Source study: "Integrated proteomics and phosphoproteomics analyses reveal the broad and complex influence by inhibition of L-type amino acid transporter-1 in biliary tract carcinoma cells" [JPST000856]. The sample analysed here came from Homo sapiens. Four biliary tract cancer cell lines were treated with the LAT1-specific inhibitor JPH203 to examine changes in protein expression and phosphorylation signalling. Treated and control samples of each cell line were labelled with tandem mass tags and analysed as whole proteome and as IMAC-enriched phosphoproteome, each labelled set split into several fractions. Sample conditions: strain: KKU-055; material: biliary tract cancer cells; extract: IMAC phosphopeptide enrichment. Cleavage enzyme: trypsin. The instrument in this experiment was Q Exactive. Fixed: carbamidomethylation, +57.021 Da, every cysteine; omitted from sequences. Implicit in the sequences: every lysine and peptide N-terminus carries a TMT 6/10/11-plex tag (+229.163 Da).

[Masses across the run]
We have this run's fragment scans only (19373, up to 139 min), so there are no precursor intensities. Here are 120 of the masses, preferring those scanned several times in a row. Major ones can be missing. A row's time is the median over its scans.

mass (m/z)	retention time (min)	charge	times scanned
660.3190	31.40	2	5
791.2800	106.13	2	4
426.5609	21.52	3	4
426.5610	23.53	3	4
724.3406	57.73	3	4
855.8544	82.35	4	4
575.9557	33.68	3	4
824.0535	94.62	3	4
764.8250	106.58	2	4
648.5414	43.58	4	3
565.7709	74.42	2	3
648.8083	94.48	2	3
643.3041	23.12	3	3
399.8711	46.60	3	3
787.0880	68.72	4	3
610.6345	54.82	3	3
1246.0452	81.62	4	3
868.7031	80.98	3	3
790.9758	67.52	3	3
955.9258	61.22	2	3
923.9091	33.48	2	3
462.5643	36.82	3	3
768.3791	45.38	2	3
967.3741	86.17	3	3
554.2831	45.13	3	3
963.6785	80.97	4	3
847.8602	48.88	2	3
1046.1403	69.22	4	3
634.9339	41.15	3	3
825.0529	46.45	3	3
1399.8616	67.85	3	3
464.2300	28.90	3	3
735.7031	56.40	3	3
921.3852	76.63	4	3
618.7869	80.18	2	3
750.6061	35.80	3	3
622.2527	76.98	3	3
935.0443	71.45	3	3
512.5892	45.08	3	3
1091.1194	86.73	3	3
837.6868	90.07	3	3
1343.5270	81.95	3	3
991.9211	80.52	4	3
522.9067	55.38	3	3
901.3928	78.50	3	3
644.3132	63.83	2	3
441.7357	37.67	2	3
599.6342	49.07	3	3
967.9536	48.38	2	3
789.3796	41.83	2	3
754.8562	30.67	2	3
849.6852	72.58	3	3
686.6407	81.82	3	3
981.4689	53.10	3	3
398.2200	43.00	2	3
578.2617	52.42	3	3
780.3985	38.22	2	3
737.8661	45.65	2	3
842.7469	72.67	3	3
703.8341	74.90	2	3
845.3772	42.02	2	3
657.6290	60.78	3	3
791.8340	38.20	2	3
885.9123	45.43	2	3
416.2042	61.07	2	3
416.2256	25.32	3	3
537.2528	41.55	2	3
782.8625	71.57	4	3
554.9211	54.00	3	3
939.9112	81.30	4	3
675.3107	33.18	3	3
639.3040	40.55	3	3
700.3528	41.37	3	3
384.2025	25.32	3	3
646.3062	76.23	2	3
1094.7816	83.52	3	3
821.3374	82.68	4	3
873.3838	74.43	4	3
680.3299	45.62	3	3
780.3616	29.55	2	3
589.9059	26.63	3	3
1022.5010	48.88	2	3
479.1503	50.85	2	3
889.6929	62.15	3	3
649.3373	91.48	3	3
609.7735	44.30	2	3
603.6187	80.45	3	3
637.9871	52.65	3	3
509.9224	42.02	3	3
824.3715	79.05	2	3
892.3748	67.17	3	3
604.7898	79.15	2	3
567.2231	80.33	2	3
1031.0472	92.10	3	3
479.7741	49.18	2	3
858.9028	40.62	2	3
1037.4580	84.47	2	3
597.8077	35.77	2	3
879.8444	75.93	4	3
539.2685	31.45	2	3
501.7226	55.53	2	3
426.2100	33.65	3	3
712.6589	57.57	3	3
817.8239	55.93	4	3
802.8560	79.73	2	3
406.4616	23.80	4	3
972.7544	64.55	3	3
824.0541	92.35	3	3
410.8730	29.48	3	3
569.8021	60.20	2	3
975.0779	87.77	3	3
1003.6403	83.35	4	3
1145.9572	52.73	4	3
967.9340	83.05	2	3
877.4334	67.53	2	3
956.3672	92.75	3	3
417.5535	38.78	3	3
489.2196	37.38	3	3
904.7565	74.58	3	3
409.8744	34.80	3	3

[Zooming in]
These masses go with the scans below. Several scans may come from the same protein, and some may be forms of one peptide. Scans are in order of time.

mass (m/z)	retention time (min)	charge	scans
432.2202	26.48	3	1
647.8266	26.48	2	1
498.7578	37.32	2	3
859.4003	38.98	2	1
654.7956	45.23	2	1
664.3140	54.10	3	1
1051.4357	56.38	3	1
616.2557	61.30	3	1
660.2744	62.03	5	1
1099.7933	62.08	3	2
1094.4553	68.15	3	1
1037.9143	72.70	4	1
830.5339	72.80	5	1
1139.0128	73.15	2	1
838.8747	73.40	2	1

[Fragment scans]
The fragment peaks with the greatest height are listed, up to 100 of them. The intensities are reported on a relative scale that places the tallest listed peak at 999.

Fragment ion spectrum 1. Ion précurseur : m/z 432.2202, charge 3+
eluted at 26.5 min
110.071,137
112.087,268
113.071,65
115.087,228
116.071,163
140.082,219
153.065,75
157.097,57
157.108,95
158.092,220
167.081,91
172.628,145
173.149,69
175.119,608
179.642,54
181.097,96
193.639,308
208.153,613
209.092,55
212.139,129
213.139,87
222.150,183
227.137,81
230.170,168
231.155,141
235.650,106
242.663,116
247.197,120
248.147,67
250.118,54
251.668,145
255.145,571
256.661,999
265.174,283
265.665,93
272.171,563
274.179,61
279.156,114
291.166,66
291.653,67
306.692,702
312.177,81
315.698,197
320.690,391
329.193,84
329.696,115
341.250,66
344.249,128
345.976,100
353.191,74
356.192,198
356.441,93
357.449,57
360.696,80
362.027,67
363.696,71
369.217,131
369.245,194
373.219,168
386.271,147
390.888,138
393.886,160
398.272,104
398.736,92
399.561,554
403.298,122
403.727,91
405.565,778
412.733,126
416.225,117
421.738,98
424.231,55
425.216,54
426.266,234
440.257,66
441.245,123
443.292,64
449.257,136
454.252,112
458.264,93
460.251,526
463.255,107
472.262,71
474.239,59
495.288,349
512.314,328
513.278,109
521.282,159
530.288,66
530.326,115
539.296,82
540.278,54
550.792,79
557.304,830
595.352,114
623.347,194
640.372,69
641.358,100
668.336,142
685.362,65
Fragment assignments: 175.119 = y1, 272.171 = y2, 373.219 = y3, 460.251 = y4, 557.304 = y5, 279.156 = y5++, 685.362 = y6, 386.271 = b1, 193.639 = b1++, 443.292 = b2, 222.150 = b2++, 157.108 = y1-H2O, 158.092 = y1-NH3, 255.145 = y2-NH3, 356.192 = y3-NH3, 539.296 = y5-H2O, 540.278 = y5-NH3, 668.336 = y6-NH3, 426.266 = b2-NH3, 512.314 = b3-H3PO4, 256.661 = b3-H3PO4++, 640.372 = b4-H3PO4, 320.690 = b4-H3PO4++, 369.217 = b5-H3PO4++, 412.733 = b6-H3PO4++, 463.255 = b7-H3PO4++, 399.561 = precursor-H3PO4+++, 112.087 = immonium R-NH3, 230.170 = tag ion
Best match: RGS(ph)QPSTPR
Posterior probability: 99%
Protein: RNA-binding E3 ubiquitin-protein ligase MEX3C (MEX3C, Q5U5Q3)

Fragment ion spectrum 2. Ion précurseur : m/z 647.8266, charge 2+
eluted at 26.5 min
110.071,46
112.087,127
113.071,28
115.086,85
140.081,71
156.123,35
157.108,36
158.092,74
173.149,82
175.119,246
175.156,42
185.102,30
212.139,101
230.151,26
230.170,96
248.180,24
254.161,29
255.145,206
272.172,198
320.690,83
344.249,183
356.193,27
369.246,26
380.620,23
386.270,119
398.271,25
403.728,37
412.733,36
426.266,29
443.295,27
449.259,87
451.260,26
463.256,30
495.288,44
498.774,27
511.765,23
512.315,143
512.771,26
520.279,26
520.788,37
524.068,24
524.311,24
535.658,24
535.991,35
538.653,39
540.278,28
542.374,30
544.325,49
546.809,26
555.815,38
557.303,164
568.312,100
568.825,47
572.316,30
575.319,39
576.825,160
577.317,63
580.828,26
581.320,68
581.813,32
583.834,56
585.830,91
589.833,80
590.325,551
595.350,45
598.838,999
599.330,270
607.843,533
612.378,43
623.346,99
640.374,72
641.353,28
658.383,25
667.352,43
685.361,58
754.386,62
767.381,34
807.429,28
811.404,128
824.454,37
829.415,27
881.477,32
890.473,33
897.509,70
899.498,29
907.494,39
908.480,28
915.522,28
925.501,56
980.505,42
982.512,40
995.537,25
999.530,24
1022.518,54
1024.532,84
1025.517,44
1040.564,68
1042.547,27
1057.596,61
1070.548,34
Same neutral mass as scan 1, at another charge and at about the same time. Recurring here: that scan's b1, b2, y1, y2, y5 and y6.
Fragment assignments: 175.119 = y1, 272.172 = y2, 557.303 = y5, 685.361 = y6, 386.270 = b1, 443.295 = b2, 157.108 = y1-H2O, 158.092 = y1-NH3, 254.161 = y2-H2O, 255.145 = y2-NH3, 356.193 = y3-NH3, 540.278 = y5-NH3, 667.352 = y6-H2O, 754.386 = y7-H3PO4, 811.404 = y8-H3PO4, 426.266 = b2-NH3, 512.315 = b3-H3PO4, 640.374 = b4-H3PO4, 320.690 = b4-H3PO4++, 824.454 = b6-H3PO4, 412.733 = b6-H3PO4++, 925.501 = b7-H3PO4, 463.256 = b7-H3PO4++, 598.838 = precursor-H3PO4++, 112.087 = immonium R-NH3, 230.170 = tag ion
Best match: RGS(ph)QPSTPR
Posterior probability: 99%
Protein: RNA-binding E3 ubiquitin-protein ligase MEX3C (MEX3C, Q5U5Q3)

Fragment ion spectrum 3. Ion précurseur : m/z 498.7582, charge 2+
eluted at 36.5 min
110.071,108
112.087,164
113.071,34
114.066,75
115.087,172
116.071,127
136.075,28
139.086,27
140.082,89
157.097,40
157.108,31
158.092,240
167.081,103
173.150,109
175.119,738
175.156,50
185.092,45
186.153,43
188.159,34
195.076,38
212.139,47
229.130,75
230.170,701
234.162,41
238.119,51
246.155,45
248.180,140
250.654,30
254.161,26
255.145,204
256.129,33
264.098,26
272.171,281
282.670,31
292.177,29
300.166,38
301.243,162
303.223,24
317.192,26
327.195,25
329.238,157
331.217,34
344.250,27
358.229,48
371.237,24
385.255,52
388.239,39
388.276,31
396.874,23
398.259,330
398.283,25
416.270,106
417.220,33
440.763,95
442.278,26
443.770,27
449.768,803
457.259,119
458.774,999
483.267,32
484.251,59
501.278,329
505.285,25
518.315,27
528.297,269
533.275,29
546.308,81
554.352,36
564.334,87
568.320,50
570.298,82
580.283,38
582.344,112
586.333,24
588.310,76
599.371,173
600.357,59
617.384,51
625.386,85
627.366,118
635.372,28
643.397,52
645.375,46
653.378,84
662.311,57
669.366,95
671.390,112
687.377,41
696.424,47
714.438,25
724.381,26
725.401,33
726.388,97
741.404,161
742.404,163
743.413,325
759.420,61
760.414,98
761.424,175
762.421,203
Fragment assignments: 175.119 = y1, 246.155 = y2, 317.192 = y3, 501.278 = y5, 329.238 = b1, 157.108 = y1-H2O, 158.092 = y1-NH3, 229.130 = y2-NH3, 300.166 = y3-NH3, 483.267 = y5-H2O, 484.251 = y5-NH3, 570.298 = y6-H3PO4, 398.259 = b2-H3PO4, 582.344 = b4-H3PO4, 662.311 = b4-H2O, 653.378 = b5-H3PO4, 301.243 = a1, 449.768 = precursor-H3PO4++, 238.119 = int(PSA-H2O), 256.129 = int(PSA), 112.087 = immonium R-NH3, 230.170 = tag ion
Best match: VS(ph)PSAAR
Posterior probability: 85%
Protein: Histone-lysine N-methyltransferase 2C (KMT2C, Q8NEZ4)

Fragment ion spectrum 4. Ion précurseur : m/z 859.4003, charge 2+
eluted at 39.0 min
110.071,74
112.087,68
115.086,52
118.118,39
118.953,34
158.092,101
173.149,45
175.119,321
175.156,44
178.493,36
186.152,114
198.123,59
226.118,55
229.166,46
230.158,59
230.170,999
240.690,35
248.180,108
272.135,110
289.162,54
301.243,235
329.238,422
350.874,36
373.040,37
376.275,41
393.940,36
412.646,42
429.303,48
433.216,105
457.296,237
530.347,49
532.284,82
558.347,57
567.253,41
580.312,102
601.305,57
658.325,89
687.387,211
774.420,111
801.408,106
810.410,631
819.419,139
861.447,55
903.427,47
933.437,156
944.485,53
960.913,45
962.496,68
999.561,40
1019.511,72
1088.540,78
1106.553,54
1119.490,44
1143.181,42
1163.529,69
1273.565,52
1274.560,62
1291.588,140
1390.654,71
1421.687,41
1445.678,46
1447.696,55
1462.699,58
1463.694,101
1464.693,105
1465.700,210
Fragment assignments: 175.119 = y1, 289.162 = y2, 433.216 = y4, 532.284 = y5, 329.238 = b1, 457.296 = b2, 558.347 = b3, 687.387 = b4, 774.420 = b5, 861.447 = b6, 962.496 = b7, 1019.511 = b8, 158.092 = y1-NH3, 272.135 = y2-NH3, 601.305 = y6-H3PO4, 658.325 = y7-H3PO4, 933.437 = y10-H3PO4, 1163.529 = y12-H3PO4, 1291.588 = y13-H3PO4, 944.485 = b7-H2O, 1088.540 = b9-H3PO4, 301.243 = a1, 429.303 = a2, 530.347 = a3, 810.410 = precursor-H3PO4++, 112.087 = immonium R-NH3, 230.170 = tag ion
Best match: VQTESSTGS(ph)VGSNR
Posterior probability: 98%
Protein: Protein pelota homolog (PELO, Q9BRX2)

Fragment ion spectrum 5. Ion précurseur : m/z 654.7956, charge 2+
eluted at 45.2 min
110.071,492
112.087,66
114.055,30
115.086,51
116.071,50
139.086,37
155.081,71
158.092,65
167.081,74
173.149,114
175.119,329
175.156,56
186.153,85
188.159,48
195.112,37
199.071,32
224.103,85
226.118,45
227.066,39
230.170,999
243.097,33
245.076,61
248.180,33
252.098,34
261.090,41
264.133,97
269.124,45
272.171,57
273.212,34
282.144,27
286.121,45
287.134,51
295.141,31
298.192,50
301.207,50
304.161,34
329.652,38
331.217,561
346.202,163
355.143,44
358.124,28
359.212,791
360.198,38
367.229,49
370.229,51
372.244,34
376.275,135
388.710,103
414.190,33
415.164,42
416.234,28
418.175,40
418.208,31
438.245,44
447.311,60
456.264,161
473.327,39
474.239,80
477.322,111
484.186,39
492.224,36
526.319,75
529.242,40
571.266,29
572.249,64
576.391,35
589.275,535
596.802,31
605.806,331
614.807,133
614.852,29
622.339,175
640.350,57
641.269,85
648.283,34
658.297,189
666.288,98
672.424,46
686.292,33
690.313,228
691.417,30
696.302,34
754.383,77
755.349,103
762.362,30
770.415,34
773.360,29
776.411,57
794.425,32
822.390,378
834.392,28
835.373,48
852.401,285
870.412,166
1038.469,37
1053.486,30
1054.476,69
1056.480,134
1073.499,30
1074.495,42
Fragment assignments: 175.119 = y1, 304.161 = y2, 492.224 = y4, 589.275 = y5, 295.141 = y5++, 359.212 = b1, 456.264 = b2, 158.092 = y1-NH3, 287.134 = y2-NH3, 418.175 = y3-NH3, 571.266 = y5-H2O, 572.249 = y5-NH3, 658.297 = y6-H3PO4, 329.652 = y6-H3PO4++, 755.349 = y7-H3PO4, 852.401 = y8-H3PO4, 622.339 = b4-H3PO4, 776.411 = b6-H3PO4, 331.217 = a1, 605.806 = precursor-H3PO4++, 286.121 = int(PGM), 415.164 = int(PGME), 112.087 = immonium R-NH3, 230.170 = tag ion
Best match: EPPS(ph)PGMER
Posterior probability: 99%
Protein: Ribosomal RNA processing protein 1 homolog A (RRP1, P56182)

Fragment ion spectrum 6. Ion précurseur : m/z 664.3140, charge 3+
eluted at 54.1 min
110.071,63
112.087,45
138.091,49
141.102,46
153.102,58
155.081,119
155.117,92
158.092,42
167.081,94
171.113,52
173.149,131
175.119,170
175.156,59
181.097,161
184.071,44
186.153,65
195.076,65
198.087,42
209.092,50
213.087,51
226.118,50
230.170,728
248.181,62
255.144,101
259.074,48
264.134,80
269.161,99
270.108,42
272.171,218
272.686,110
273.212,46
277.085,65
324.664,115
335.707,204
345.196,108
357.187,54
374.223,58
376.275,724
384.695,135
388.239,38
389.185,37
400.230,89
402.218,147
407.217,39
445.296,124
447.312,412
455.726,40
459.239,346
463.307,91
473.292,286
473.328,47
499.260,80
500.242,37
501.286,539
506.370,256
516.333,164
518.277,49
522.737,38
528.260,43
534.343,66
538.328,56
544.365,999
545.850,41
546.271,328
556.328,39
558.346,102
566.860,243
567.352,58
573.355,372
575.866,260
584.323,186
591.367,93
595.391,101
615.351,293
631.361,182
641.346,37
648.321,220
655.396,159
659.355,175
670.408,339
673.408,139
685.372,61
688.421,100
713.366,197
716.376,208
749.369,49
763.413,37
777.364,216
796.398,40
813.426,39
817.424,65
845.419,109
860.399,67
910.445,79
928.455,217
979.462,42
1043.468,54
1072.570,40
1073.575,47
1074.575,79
Fragment assignments: 376.275 = y1, 447.312 = y2, 544.365 = y3, 272.686 = y3++, 673.408 = y4, 345.196 = b1, 402.218 = b2, 501.286 = b3, 648.321 = b4, 777.364 = b5, 655.396 = y4-H2O, 584.323 = b4-CH4SO, 713.366 = b5-CH4SO, 860.399 = b6-CH4SO, 374.223 = a2, 473.292 = a3, 749.369 = a5, 230.170 = tag ion
Best match: DGVM(ox)EM(ox)NS(ph)IEPAK
Posterior probability: 99%
Protein: Solute carrier family 2, facilitated glucose transporter member 3 (SLC2A3, P11169)

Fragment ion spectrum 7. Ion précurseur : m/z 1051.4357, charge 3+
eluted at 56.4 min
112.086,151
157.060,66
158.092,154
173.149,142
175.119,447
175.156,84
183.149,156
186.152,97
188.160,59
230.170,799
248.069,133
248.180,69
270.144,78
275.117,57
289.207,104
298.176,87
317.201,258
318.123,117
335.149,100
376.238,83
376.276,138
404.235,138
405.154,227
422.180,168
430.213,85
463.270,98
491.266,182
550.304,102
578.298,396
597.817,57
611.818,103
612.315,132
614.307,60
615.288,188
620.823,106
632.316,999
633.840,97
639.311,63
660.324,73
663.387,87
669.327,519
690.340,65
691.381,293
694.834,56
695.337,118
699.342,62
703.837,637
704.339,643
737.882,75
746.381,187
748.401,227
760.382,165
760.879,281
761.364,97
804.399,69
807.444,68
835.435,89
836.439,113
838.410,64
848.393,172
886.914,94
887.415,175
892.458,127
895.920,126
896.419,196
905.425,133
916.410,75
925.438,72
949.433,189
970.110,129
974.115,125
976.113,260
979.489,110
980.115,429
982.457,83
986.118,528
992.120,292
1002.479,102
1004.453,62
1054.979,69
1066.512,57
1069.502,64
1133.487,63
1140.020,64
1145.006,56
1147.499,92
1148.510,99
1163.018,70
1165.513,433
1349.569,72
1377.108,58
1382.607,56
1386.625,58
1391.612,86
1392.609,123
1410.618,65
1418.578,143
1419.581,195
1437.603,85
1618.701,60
Fragment assignments: 175.119 = y1, 335.149 = y2, 422.180 = y3, 632.316 = y5, 761.364 = y6, 848.393 = y7, 949.433 = y8, 1165.513 = y10, 317.201 = b1, 404.235 = b2, 491.266 = b3, 578.298 = b4, 691.381 = b5, 748.401 = b6, 835.435 = b7, 892.458 = b8, 979.489 = b9, 1066.512 = b10, 611.818 = b11++, 669.327 = b12++, 158.092 = y1-NH3, 318.123 = y2-NH3, 405.154 = y3-NH3, 614.307 = y5-H2O, 615.288 = y5-NH3, 1147.499 = y10-H2O, 1349.569 = y12-H3PO4, 660.324 = b12-H2O++, 703.837 = b13-H3PO4++, 760.382 = b14-H3PO4++, 289.207 = a1, 376.238 = a2, 463.270 = a3, 550.304 = a4, 663.387 = a5, 807.444 = a7, 248.069 = int(SC), 298.176 = int(PLS), 112.086 = immonium R-NH3, 230.170 = tag ion, 612.315 = b11++ M+1, 704.339 = b13-H3PO4++ M+1, 760.879 = b14-H3PO4++ M+1, 836.439 = b7 M+1, 1148.510 = y10-H2O M+1
Best match: SSSSLGSGSSRDS(ph)ISS(ph)DSETSEPLSCR with an M+1 precursor
Posterior probability: 70%
Alternative assignments: SSSSLGSGSSRDS(ph)IS(ph)SDSETSEPLSCR with an M+1 precursor - 20%
Positional isomers that this scan does not fully resolve.
Protein: Lysine-specific demethylase 4A (KDM4A, O75164)

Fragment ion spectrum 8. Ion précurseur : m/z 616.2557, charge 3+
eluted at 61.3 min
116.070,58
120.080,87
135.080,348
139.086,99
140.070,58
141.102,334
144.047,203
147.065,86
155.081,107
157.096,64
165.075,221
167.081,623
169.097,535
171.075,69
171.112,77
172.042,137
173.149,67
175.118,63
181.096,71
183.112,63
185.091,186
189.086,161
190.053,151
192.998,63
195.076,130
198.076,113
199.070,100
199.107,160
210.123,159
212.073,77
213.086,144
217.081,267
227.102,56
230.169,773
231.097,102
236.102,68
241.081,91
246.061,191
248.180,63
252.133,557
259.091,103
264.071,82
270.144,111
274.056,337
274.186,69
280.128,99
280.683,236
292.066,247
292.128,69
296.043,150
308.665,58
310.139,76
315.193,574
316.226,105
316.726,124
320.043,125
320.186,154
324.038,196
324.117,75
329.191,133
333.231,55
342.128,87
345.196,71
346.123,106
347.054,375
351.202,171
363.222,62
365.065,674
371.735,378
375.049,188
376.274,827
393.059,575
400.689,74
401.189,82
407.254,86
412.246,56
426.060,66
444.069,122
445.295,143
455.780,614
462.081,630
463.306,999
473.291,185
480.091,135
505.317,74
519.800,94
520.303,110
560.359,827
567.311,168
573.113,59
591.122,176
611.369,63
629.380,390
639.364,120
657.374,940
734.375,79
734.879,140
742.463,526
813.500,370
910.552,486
Fragment assignments: none
Best match: none found

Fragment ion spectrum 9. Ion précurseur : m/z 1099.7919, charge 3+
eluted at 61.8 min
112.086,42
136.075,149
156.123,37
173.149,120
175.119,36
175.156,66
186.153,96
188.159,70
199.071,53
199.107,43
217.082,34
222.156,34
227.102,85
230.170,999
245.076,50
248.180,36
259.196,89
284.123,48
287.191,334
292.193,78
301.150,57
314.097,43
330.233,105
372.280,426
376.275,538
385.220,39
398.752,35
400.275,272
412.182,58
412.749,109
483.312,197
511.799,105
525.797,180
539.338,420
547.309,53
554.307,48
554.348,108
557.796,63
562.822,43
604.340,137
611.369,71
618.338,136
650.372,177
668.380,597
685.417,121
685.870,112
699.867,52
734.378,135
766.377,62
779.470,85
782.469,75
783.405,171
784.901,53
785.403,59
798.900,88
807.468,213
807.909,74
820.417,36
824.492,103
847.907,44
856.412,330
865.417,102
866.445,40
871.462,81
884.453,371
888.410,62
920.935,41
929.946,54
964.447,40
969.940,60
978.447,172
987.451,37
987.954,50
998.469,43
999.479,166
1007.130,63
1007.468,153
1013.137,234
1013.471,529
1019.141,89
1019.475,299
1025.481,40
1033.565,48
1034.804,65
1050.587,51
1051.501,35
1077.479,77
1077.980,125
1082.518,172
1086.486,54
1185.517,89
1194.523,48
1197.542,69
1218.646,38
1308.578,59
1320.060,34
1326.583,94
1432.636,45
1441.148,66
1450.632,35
Fragment assignments: 376.275 = y1, 539.338 = y2, 668.380 = y3, 783.405 = y4, 884.453 = y5, 999.479 = y6, 287.191 = b1, 400.275 = b2, 547.309 = b3, 557.796 = b9++, 650.372 = y3-H2O, 766.377 = y4-NH3, 866.445 = y5-H2O, 1082.518 = y7-H3PO4, 1197.542 = y8-H3PO4, 1326.583 = y9-H3PO4, 483.312 = b3-CH4SO, 554.348 = b4-CH4SO, 611.369 = b5-CH4SO, 824.492 = b7-CH4SO, 871.462 = b7-NH3, 1050.587 = b9-CH4SO, 888.410 = b15-H3PO4++, 259.196 = a1, 372.280 = a2, 284.123 = int(PEG), 412.182 = int(PEGQ), 112.086 = immonium R-NH3, 136.075 = immonium Y, 230.170 = tag ion
Best match: GLM(ox)AGGRPEGQYS(ph)EDEDT(ph)DTDEYK
Posterior probability: 95%
Protein: Chaperone Ric-8A (RIC8A, Q9NPQ8)

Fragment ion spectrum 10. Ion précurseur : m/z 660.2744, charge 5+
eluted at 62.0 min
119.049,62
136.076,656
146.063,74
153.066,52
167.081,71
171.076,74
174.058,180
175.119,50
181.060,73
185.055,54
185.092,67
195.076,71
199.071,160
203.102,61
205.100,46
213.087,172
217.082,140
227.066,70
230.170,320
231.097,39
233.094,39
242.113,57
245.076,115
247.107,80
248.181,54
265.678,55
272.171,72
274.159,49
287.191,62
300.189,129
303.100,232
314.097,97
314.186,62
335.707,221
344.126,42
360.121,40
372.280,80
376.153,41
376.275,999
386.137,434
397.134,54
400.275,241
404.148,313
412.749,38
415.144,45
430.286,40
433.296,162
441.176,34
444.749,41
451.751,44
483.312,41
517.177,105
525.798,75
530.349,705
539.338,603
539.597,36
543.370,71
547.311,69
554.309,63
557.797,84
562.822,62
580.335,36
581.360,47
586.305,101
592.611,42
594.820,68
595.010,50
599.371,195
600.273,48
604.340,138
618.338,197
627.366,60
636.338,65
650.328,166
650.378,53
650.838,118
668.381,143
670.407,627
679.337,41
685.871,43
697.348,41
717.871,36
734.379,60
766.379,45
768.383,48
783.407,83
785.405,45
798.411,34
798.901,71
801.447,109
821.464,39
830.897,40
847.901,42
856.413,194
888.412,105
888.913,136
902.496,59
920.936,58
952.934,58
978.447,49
The same neutral mass as scan 9, at another charge and at about the same time. Recurring here: scan 9's b1, b2, b3, b9++, y1, y2, y3 and y4.
Fragment assignments: 376.275 = y1, 539.338 = y2, 668.381 = y3, 783.407 = y4, 287.191 = b1, 400.275 = b2, 547.311 = b3, 444.749 = b7++, 557.797 = b9++, 586.305 = b10++, 766.379 = y4-NH3, 483.312 = b3-CH4SO, 830.897 = b14-H3PO4++, 888.412 = b15-H3PO4++, 952.934 = b16-H3PO4++, 372.280 = a2, 136.076 = immonium Y, 230.170 = tag ion, 888.913 = b15-H3PO4++ M+1
Best match: GLM(ox)AGGRPEGQYS(ph)EDEDT(ph)DTDEYK
Posterior probability: 55%
Alternative assignments: GLM(ox)AGGRPEGQYS(ph)EDEDTDT(ph)DEYK - 35%
Positional isomers that this scan does not fully resolve.
Protein: Chaperone Ric-8A (RIC8A, Q9NPQ8)

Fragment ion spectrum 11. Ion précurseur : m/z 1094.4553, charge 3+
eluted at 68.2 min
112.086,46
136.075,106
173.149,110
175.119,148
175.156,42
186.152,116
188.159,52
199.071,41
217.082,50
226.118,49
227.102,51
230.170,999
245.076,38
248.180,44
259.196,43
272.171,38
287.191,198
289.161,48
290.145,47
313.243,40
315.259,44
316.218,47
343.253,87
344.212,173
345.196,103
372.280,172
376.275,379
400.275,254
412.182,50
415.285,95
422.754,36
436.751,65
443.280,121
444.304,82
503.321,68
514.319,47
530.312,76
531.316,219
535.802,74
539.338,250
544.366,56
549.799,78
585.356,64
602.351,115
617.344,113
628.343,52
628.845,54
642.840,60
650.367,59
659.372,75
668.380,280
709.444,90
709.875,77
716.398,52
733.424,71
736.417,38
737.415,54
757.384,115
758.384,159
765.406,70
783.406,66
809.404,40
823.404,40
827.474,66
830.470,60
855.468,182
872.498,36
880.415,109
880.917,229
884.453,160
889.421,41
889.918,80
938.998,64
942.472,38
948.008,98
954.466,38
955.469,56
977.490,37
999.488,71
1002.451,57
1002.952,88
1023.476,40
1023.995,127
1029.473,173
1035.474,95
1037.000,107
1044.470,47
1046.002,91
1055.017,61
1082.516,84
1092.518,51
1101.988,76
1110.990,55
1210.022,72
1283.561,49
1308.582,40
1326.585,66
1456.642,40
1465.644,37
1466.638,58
Relative to scan 9, this peptide measures about 16.01 Da lighter. The peaks in common include that scan's b1, b2, y1, y2, y3, y4, y5 and y6. Moved by the same mass, divided by the ion's charge: scan 9's b9++ to 549.799.
Fragment assignments: 376.275 = y1, 539.338 = y2, 668.380 = y3, 783.406 = y4, 884.453 = y5, 999.488 = y6, 287.191 = b1, 400.275 = b2, 531.316 = b3, 602.351 = b4, 659.372 = b5, 716.398 = b6, 872.498 = b7, 436.751 = b7++, 549.799 = b9++, 650.367 = y3-H2O, 1082.516 = y7-H3PO4, 1326.585 = y9-H3PO4, 855.468 = b7-NH3, 758.384 = b13-H3PO4++, 880.415 = b15-H3PO4++, 1002.451 = b17-H3PO4++, 259.196 = a1, 372.280 = a2, 503.321 = a3, 412.182 = int(PEGQ), 112.086 = immonium R-NH3, 136.075 = immonium Y, 230.170 = tag ion, 880.917 = b15-H3PO4++ M+1, 1002.952 = b17-H3PO4++ M+1
Best match: GLMAGGRPEGQYS(ph)EDEDT(ph)DTDEYK
Posterior probability: 99%
Protein: Chaperone Ric-8A (RIC8A, Q9NPQ8)

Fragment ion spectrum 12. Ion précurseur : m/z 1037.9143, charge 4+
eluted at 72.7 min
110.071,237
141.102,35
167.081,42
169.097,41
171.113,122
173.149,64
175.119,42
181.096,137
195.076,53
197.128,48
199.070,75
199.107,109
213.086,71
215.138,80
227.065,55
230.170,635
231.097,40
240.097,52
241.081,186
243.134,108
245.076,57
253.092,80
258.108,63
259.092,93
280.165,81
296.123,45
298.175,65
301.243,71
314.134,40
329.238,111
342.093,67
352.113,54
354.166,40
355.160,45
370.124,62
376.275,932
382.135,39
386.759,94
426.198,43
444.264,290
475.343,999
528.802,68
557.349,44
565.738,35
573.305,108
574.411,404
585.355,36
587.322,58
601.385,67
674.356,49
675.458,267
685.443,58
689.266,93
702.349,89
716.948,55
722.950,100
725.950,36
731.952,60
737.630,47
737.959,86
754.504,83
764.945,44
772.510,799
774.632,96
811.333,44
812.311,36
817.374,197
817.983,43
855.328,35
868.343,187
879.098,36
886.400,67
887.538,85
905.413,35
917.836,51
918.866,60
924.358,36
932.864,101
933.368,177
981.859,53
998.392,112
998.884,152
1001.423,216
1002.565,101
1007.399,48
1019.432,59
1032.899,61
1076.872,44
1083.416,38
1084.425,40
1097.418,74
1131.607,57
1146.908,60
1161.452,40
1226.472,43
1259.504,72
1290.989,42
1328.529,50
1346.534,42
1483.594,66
Fragment assignments: 376.275 = y1, 475.343 = y2, 574.411 = y3, 675.458 = y4, 772.510 = y5, 386.759 = y5++, 887.538 = y6, 1002.565 = y7, 1131.607 = y8, 329.238 = b1, 444.264 = b2, 573.305 = b3, 702.349 = b4, 817.374 = b5, 981.859 = b14++, 754.504 = y5-H2O, 886.400 = b6-H3PO4, 1001.423 = b7-H3PO4, 1259.504 = b9-H3PO4, 1346.534 = b10-H3PO4, 1483.594 = b11-H3PO4, 868.343 = b13-H3PO4++, 932.864 = b14-H3PO4++, 998.392 = b15-H3PO4++, 301.243 = a1, 674.356 = a4, 171.113 = int(PT-CO), 181.096 = int(PT-H2O), 199.107 = int(PT), 213.086 = int(DP), 215.138 = int(EL-CO), 227.065 = int(DE-H2O), 231.097 = int(EE-CO), 240.097 = int(EQ-H2O), 241.081 = int(EE-H2O), 243.134 = int(EL), 245.076 = int(DE), 253.092 = int(HD), 258.108 = int(EQ), 259.092 = int(EE), 280.165 = int(PTV-H2O), 296.123 = int(DPT-H2O), 298.175 = int(PTV), 314.134 = int(DPT), 382.135 = int(HDE), 110.071 = immonium H, 230.170 = tag ion, 933.368 = b14-H3PO4++ M+1, 998.884 = b15-H3PO4++ M+1
Best match: VDEEDS(ph)DEESHHDEMS(ph)EQEEELEDDPTVVK
Posterior probability: 70%
Alternative assignments: VDEEDSDEES(ph)HHDEMS(ph)EQEEELEDDPTVVK - 20%
Positional isomers that this scan does not fully resolve.
Protein: Mitochondrial transcription rescue factor 1 (MTRES1, Q9P0P8)

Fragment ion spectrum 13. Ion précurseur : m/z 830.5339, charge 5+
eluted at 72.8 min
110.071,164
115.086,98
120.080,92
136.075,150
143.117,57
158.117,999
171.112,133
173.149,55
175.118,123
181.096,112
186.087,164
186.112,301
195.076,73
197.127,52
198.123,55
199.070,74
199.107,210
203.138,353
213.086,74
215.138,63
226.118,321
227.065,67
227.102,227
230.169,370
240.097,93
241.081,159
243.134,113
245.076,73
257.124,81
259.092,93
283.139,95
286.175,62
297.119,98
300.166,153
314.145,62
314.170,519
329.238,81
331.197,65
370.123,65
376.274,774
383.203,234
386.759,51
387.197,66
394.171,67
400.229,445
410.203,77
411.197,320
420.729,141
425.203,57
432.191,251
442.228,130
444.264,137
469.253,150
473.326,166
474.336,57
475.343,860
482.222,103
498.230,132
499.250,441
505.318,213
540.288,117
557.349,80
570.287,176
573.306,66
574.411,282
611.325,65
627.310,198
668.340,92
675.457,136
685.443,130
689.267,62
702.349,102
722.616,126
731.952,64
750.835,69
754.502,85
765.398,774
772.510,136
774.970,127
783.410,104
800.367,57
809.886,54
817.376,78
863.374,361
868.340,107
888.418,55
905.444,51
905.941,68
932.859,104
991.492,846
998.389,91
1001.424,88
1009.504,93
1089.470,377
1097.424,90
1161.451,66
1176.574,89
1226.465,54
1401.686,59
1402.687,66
Fragment assignments: 376.274 = y1, 475.343 = y2, 574.411 = y3, 675.457 = y4, 772.510 = y5, 386.759 = y5++, 329.238 = b1, 444.264 = b2, 573.306 = b3, 702.349 = b4, 817.376 = b5, 754.502 = y5-H2O, 1001.424 = b7-H3PO4, 868.340 = b13-H3PO4++, 932.859 = b14-H3PO4++, 998.389 = b15-H3PO4++, 110.071 = immonium H, 230.169 = tag ion
Best match: VDEEDS(ph)DEESHHDEMS(ph)EQEEELEDDPTVVK
Posterior probability: 80%
Alternative assignments: VDEEDSDEES(ph)HHDEMS(ph)EQEEELEDDPTVVK - 10%
Positional isomers that this scan does not fully resolve.
Protein: Mitochondrial transcription rescue factor 1 (MTRES1, Q9P0P8)

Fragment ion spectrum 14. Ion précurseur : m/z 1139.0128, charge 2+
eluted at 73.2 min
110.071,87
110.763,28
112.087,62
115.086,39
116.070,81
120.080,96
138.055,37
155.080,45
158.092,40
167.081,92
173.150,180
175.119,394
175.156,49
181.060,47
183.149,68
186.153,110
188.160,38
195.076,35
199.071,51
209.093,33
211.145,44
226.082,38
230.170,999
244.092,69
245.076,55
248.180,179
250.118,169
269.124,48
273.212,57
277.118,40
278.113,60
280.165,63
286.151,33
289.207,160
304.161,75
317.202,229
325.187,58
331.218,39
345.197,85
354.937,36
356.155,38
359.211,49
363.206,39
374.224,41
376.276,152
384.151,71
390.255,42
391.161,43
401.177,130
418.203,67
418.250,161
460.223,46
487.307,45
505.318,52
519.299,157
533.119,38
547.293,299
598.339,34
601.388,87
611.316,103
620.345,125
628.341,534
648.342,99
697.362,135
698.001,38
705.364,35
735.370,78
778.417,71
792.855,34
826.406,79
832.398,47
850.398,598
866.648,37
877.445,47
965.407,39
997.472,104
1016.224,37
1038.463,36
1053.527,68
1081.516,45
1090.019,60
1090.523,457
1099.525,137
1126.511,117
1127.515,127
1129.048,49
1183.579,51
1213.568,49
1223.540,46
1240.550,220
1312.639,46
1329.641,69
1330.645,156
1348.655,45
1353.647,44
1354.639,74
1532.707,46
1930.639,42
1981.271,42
Fragment assignments: 175.119 = y1, 304.161 = y2, 418.203 = y3, 628.341 = y5, 317.202 = b1, 418.250 = b2, 547.293 = b3, 648.342 = b4, 735.370 = b5, 850.398 = b6, 997.472 = b7, 1126.511 = b8, 1240.550 = b9, 1353.647 = b10, 158.092 = y1-NH3, 286.151 = y2-H2O, 401.177 = y3-NH3, 611.316 = y5-NH3, 697.362 = y6-H3PO4, 826.406 = y7-H3PO4, 1053.527 = y9-H3PO4, 1329.641 = y11-H3PO4, 289.207 = a1, 390.255 = a2, 519.299 = a3, 620.345 = a4, 1090.019 = precursor-H3PO4++, 183.149 = int(PL-CO), 211.145 = int(PL), 226.082 = int(EN-H2O), 244.092 = int(EN), 277.118 = int(FE), 325.187 = int(PLN), 391.161 = int(FEN), 112.087 = immonium R-NH3, 120.080 = immonium F, 230.170 = tag ion, 1127.515 = b8 M+1
Best match: STETSDFENIES(ph)PLNER
Posterior probability: 99%
Protein: Ubiquitin carboxyl-terminal hydrolase 47 (USP47, Q96K76)

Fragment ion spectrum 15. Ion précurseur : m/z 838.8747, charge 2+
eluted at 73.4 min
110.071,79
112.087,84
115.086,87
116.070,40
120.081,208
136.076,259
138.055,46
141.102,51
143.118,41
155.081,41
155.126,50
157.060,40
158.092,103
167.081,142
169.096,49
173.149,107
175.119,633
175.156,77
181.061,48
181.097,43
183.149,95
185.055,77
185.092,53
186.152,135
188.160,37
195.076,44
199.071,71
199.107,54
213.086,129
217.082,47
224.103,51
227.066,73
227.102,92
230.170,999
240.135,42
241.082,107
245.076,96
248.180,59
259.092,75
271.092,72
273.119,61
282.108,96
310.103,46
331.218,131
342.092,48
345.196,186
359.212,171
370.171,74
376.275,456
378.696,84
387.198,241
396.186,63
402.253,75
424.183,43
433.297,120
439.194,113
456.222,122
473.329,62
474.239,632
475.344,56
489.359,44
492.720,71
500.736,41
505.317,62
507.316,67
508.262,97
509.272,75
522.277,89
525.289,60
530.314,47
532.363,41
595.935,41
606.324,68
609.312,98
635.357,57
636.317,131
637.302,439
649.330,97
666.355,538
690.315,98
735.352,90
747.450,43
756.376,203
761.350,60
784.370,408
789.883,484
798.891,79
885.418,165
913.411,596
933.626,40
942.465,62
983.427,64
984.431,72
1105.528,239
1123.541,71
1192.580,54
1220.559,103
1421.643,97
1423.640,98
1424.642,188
Fragment assignments: 175.119 = y1, 387.198 = y3, 359.212 = b1, 474.239 = b2, 637.302 = b3, 784.370 = b4, 913.411 = b5, 1123.541 = b7, 158.092 = y1-NH3, 273.119 = y2-NH3, 370.171 = y3-NH3, 666.355 = y6-H3PO4, 942.465 = y8-H3PO4, 1220.559 = y10-H3PO4, 1105.528 = b7-H2O, 1192.580 = b8-H3PO4, 331.218 = a1, 609.312 = a3, 756.376 = a4, 885.418 = a5, 789.883 = precursor-H3PO4++, 185.092 = int(PD-CO), 199.107 = int(EP-CO), 213.086 = int(PD), 227.102 = int(EP), 112.087 = immonium R-NH3, 120.081 = immonium F, 136.076 = immonium Y, 230.170 = tag ion
Best match: EDYFEPIS(ph)PDR
Posterior probability: 99%
Protein: Protein virilizer homolog (VIRMA, Q69YN4)

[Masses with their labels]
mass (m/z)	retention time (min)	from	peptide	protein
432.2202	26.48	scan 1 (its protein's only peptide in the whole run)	RGS(ph)QPSTPR	MEX3C (rests on one peptide)
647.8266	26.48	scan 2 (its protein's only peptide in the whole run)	RGS(ph)QPSTPR	MEX3C (rests on one peptide)
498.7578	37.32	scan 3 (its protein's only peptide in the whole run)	VS(ph)PSAAR	KMT2C (rests on one peptide)
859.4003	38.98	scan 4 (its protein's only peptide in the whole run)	VQTESSTGS(ph)VGSNR	PELO (rests on one peptide)
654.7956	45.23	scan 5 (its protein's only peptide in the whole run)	EPPS(ph)PGMER	RRP1 (rests on one peptide)
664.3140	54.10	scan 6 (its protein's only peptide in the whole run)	DGVM(ox)EM(ox)NS(ph)IEPAK	SLC2A3 (rests on one peptide)
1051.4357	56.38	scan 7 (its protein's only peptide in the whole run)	SSSSLGSGSSRDS(ph)ISS(ph)DSETSEPLSCR with an M+1 precursor (site uncertain)	KDM4A (rests on one peptide)
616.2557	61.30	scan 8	no label	-
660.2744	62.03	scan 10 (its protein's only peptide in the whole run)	GLM(ox)AGGRPEGQYS(ph)EDEDT(ph)DTDEYK (site uncertain)	RIC8A (rests on one peptide)
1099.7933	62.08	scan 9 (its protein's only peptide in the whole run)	GLM(ox)AGGRPEGQYS(ph)EDEDT(ph)DTDEYK	RIC8A (rests on one peptide)
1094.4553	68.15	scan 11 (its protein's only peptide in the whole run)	GLMAGGRPEGQYS(ph)EDEDT(ph)DTDEYK	RIC8A (rests on one peptide)
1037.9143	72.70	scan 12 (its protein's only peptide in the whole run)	VDEEDS(ph)DEESHHDEMS(ph)EQEEELEDDPTVVK (site uncertain)	MTRES1 (rests on one peptide)
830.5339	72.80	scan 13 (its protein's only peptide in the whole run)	VDEEDS(ph)DEESHHDEMS(ph)EQEEELEDDPTVVK (site uncertain)	MTRES1 (rests on one peptide)
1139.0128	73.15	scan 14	STETSDFENIES(ph)PLNER	USP47
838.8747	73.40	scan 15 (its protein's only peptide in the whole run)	EDYFEPIS(ph)PDR	VIRMA (rests on one peptide)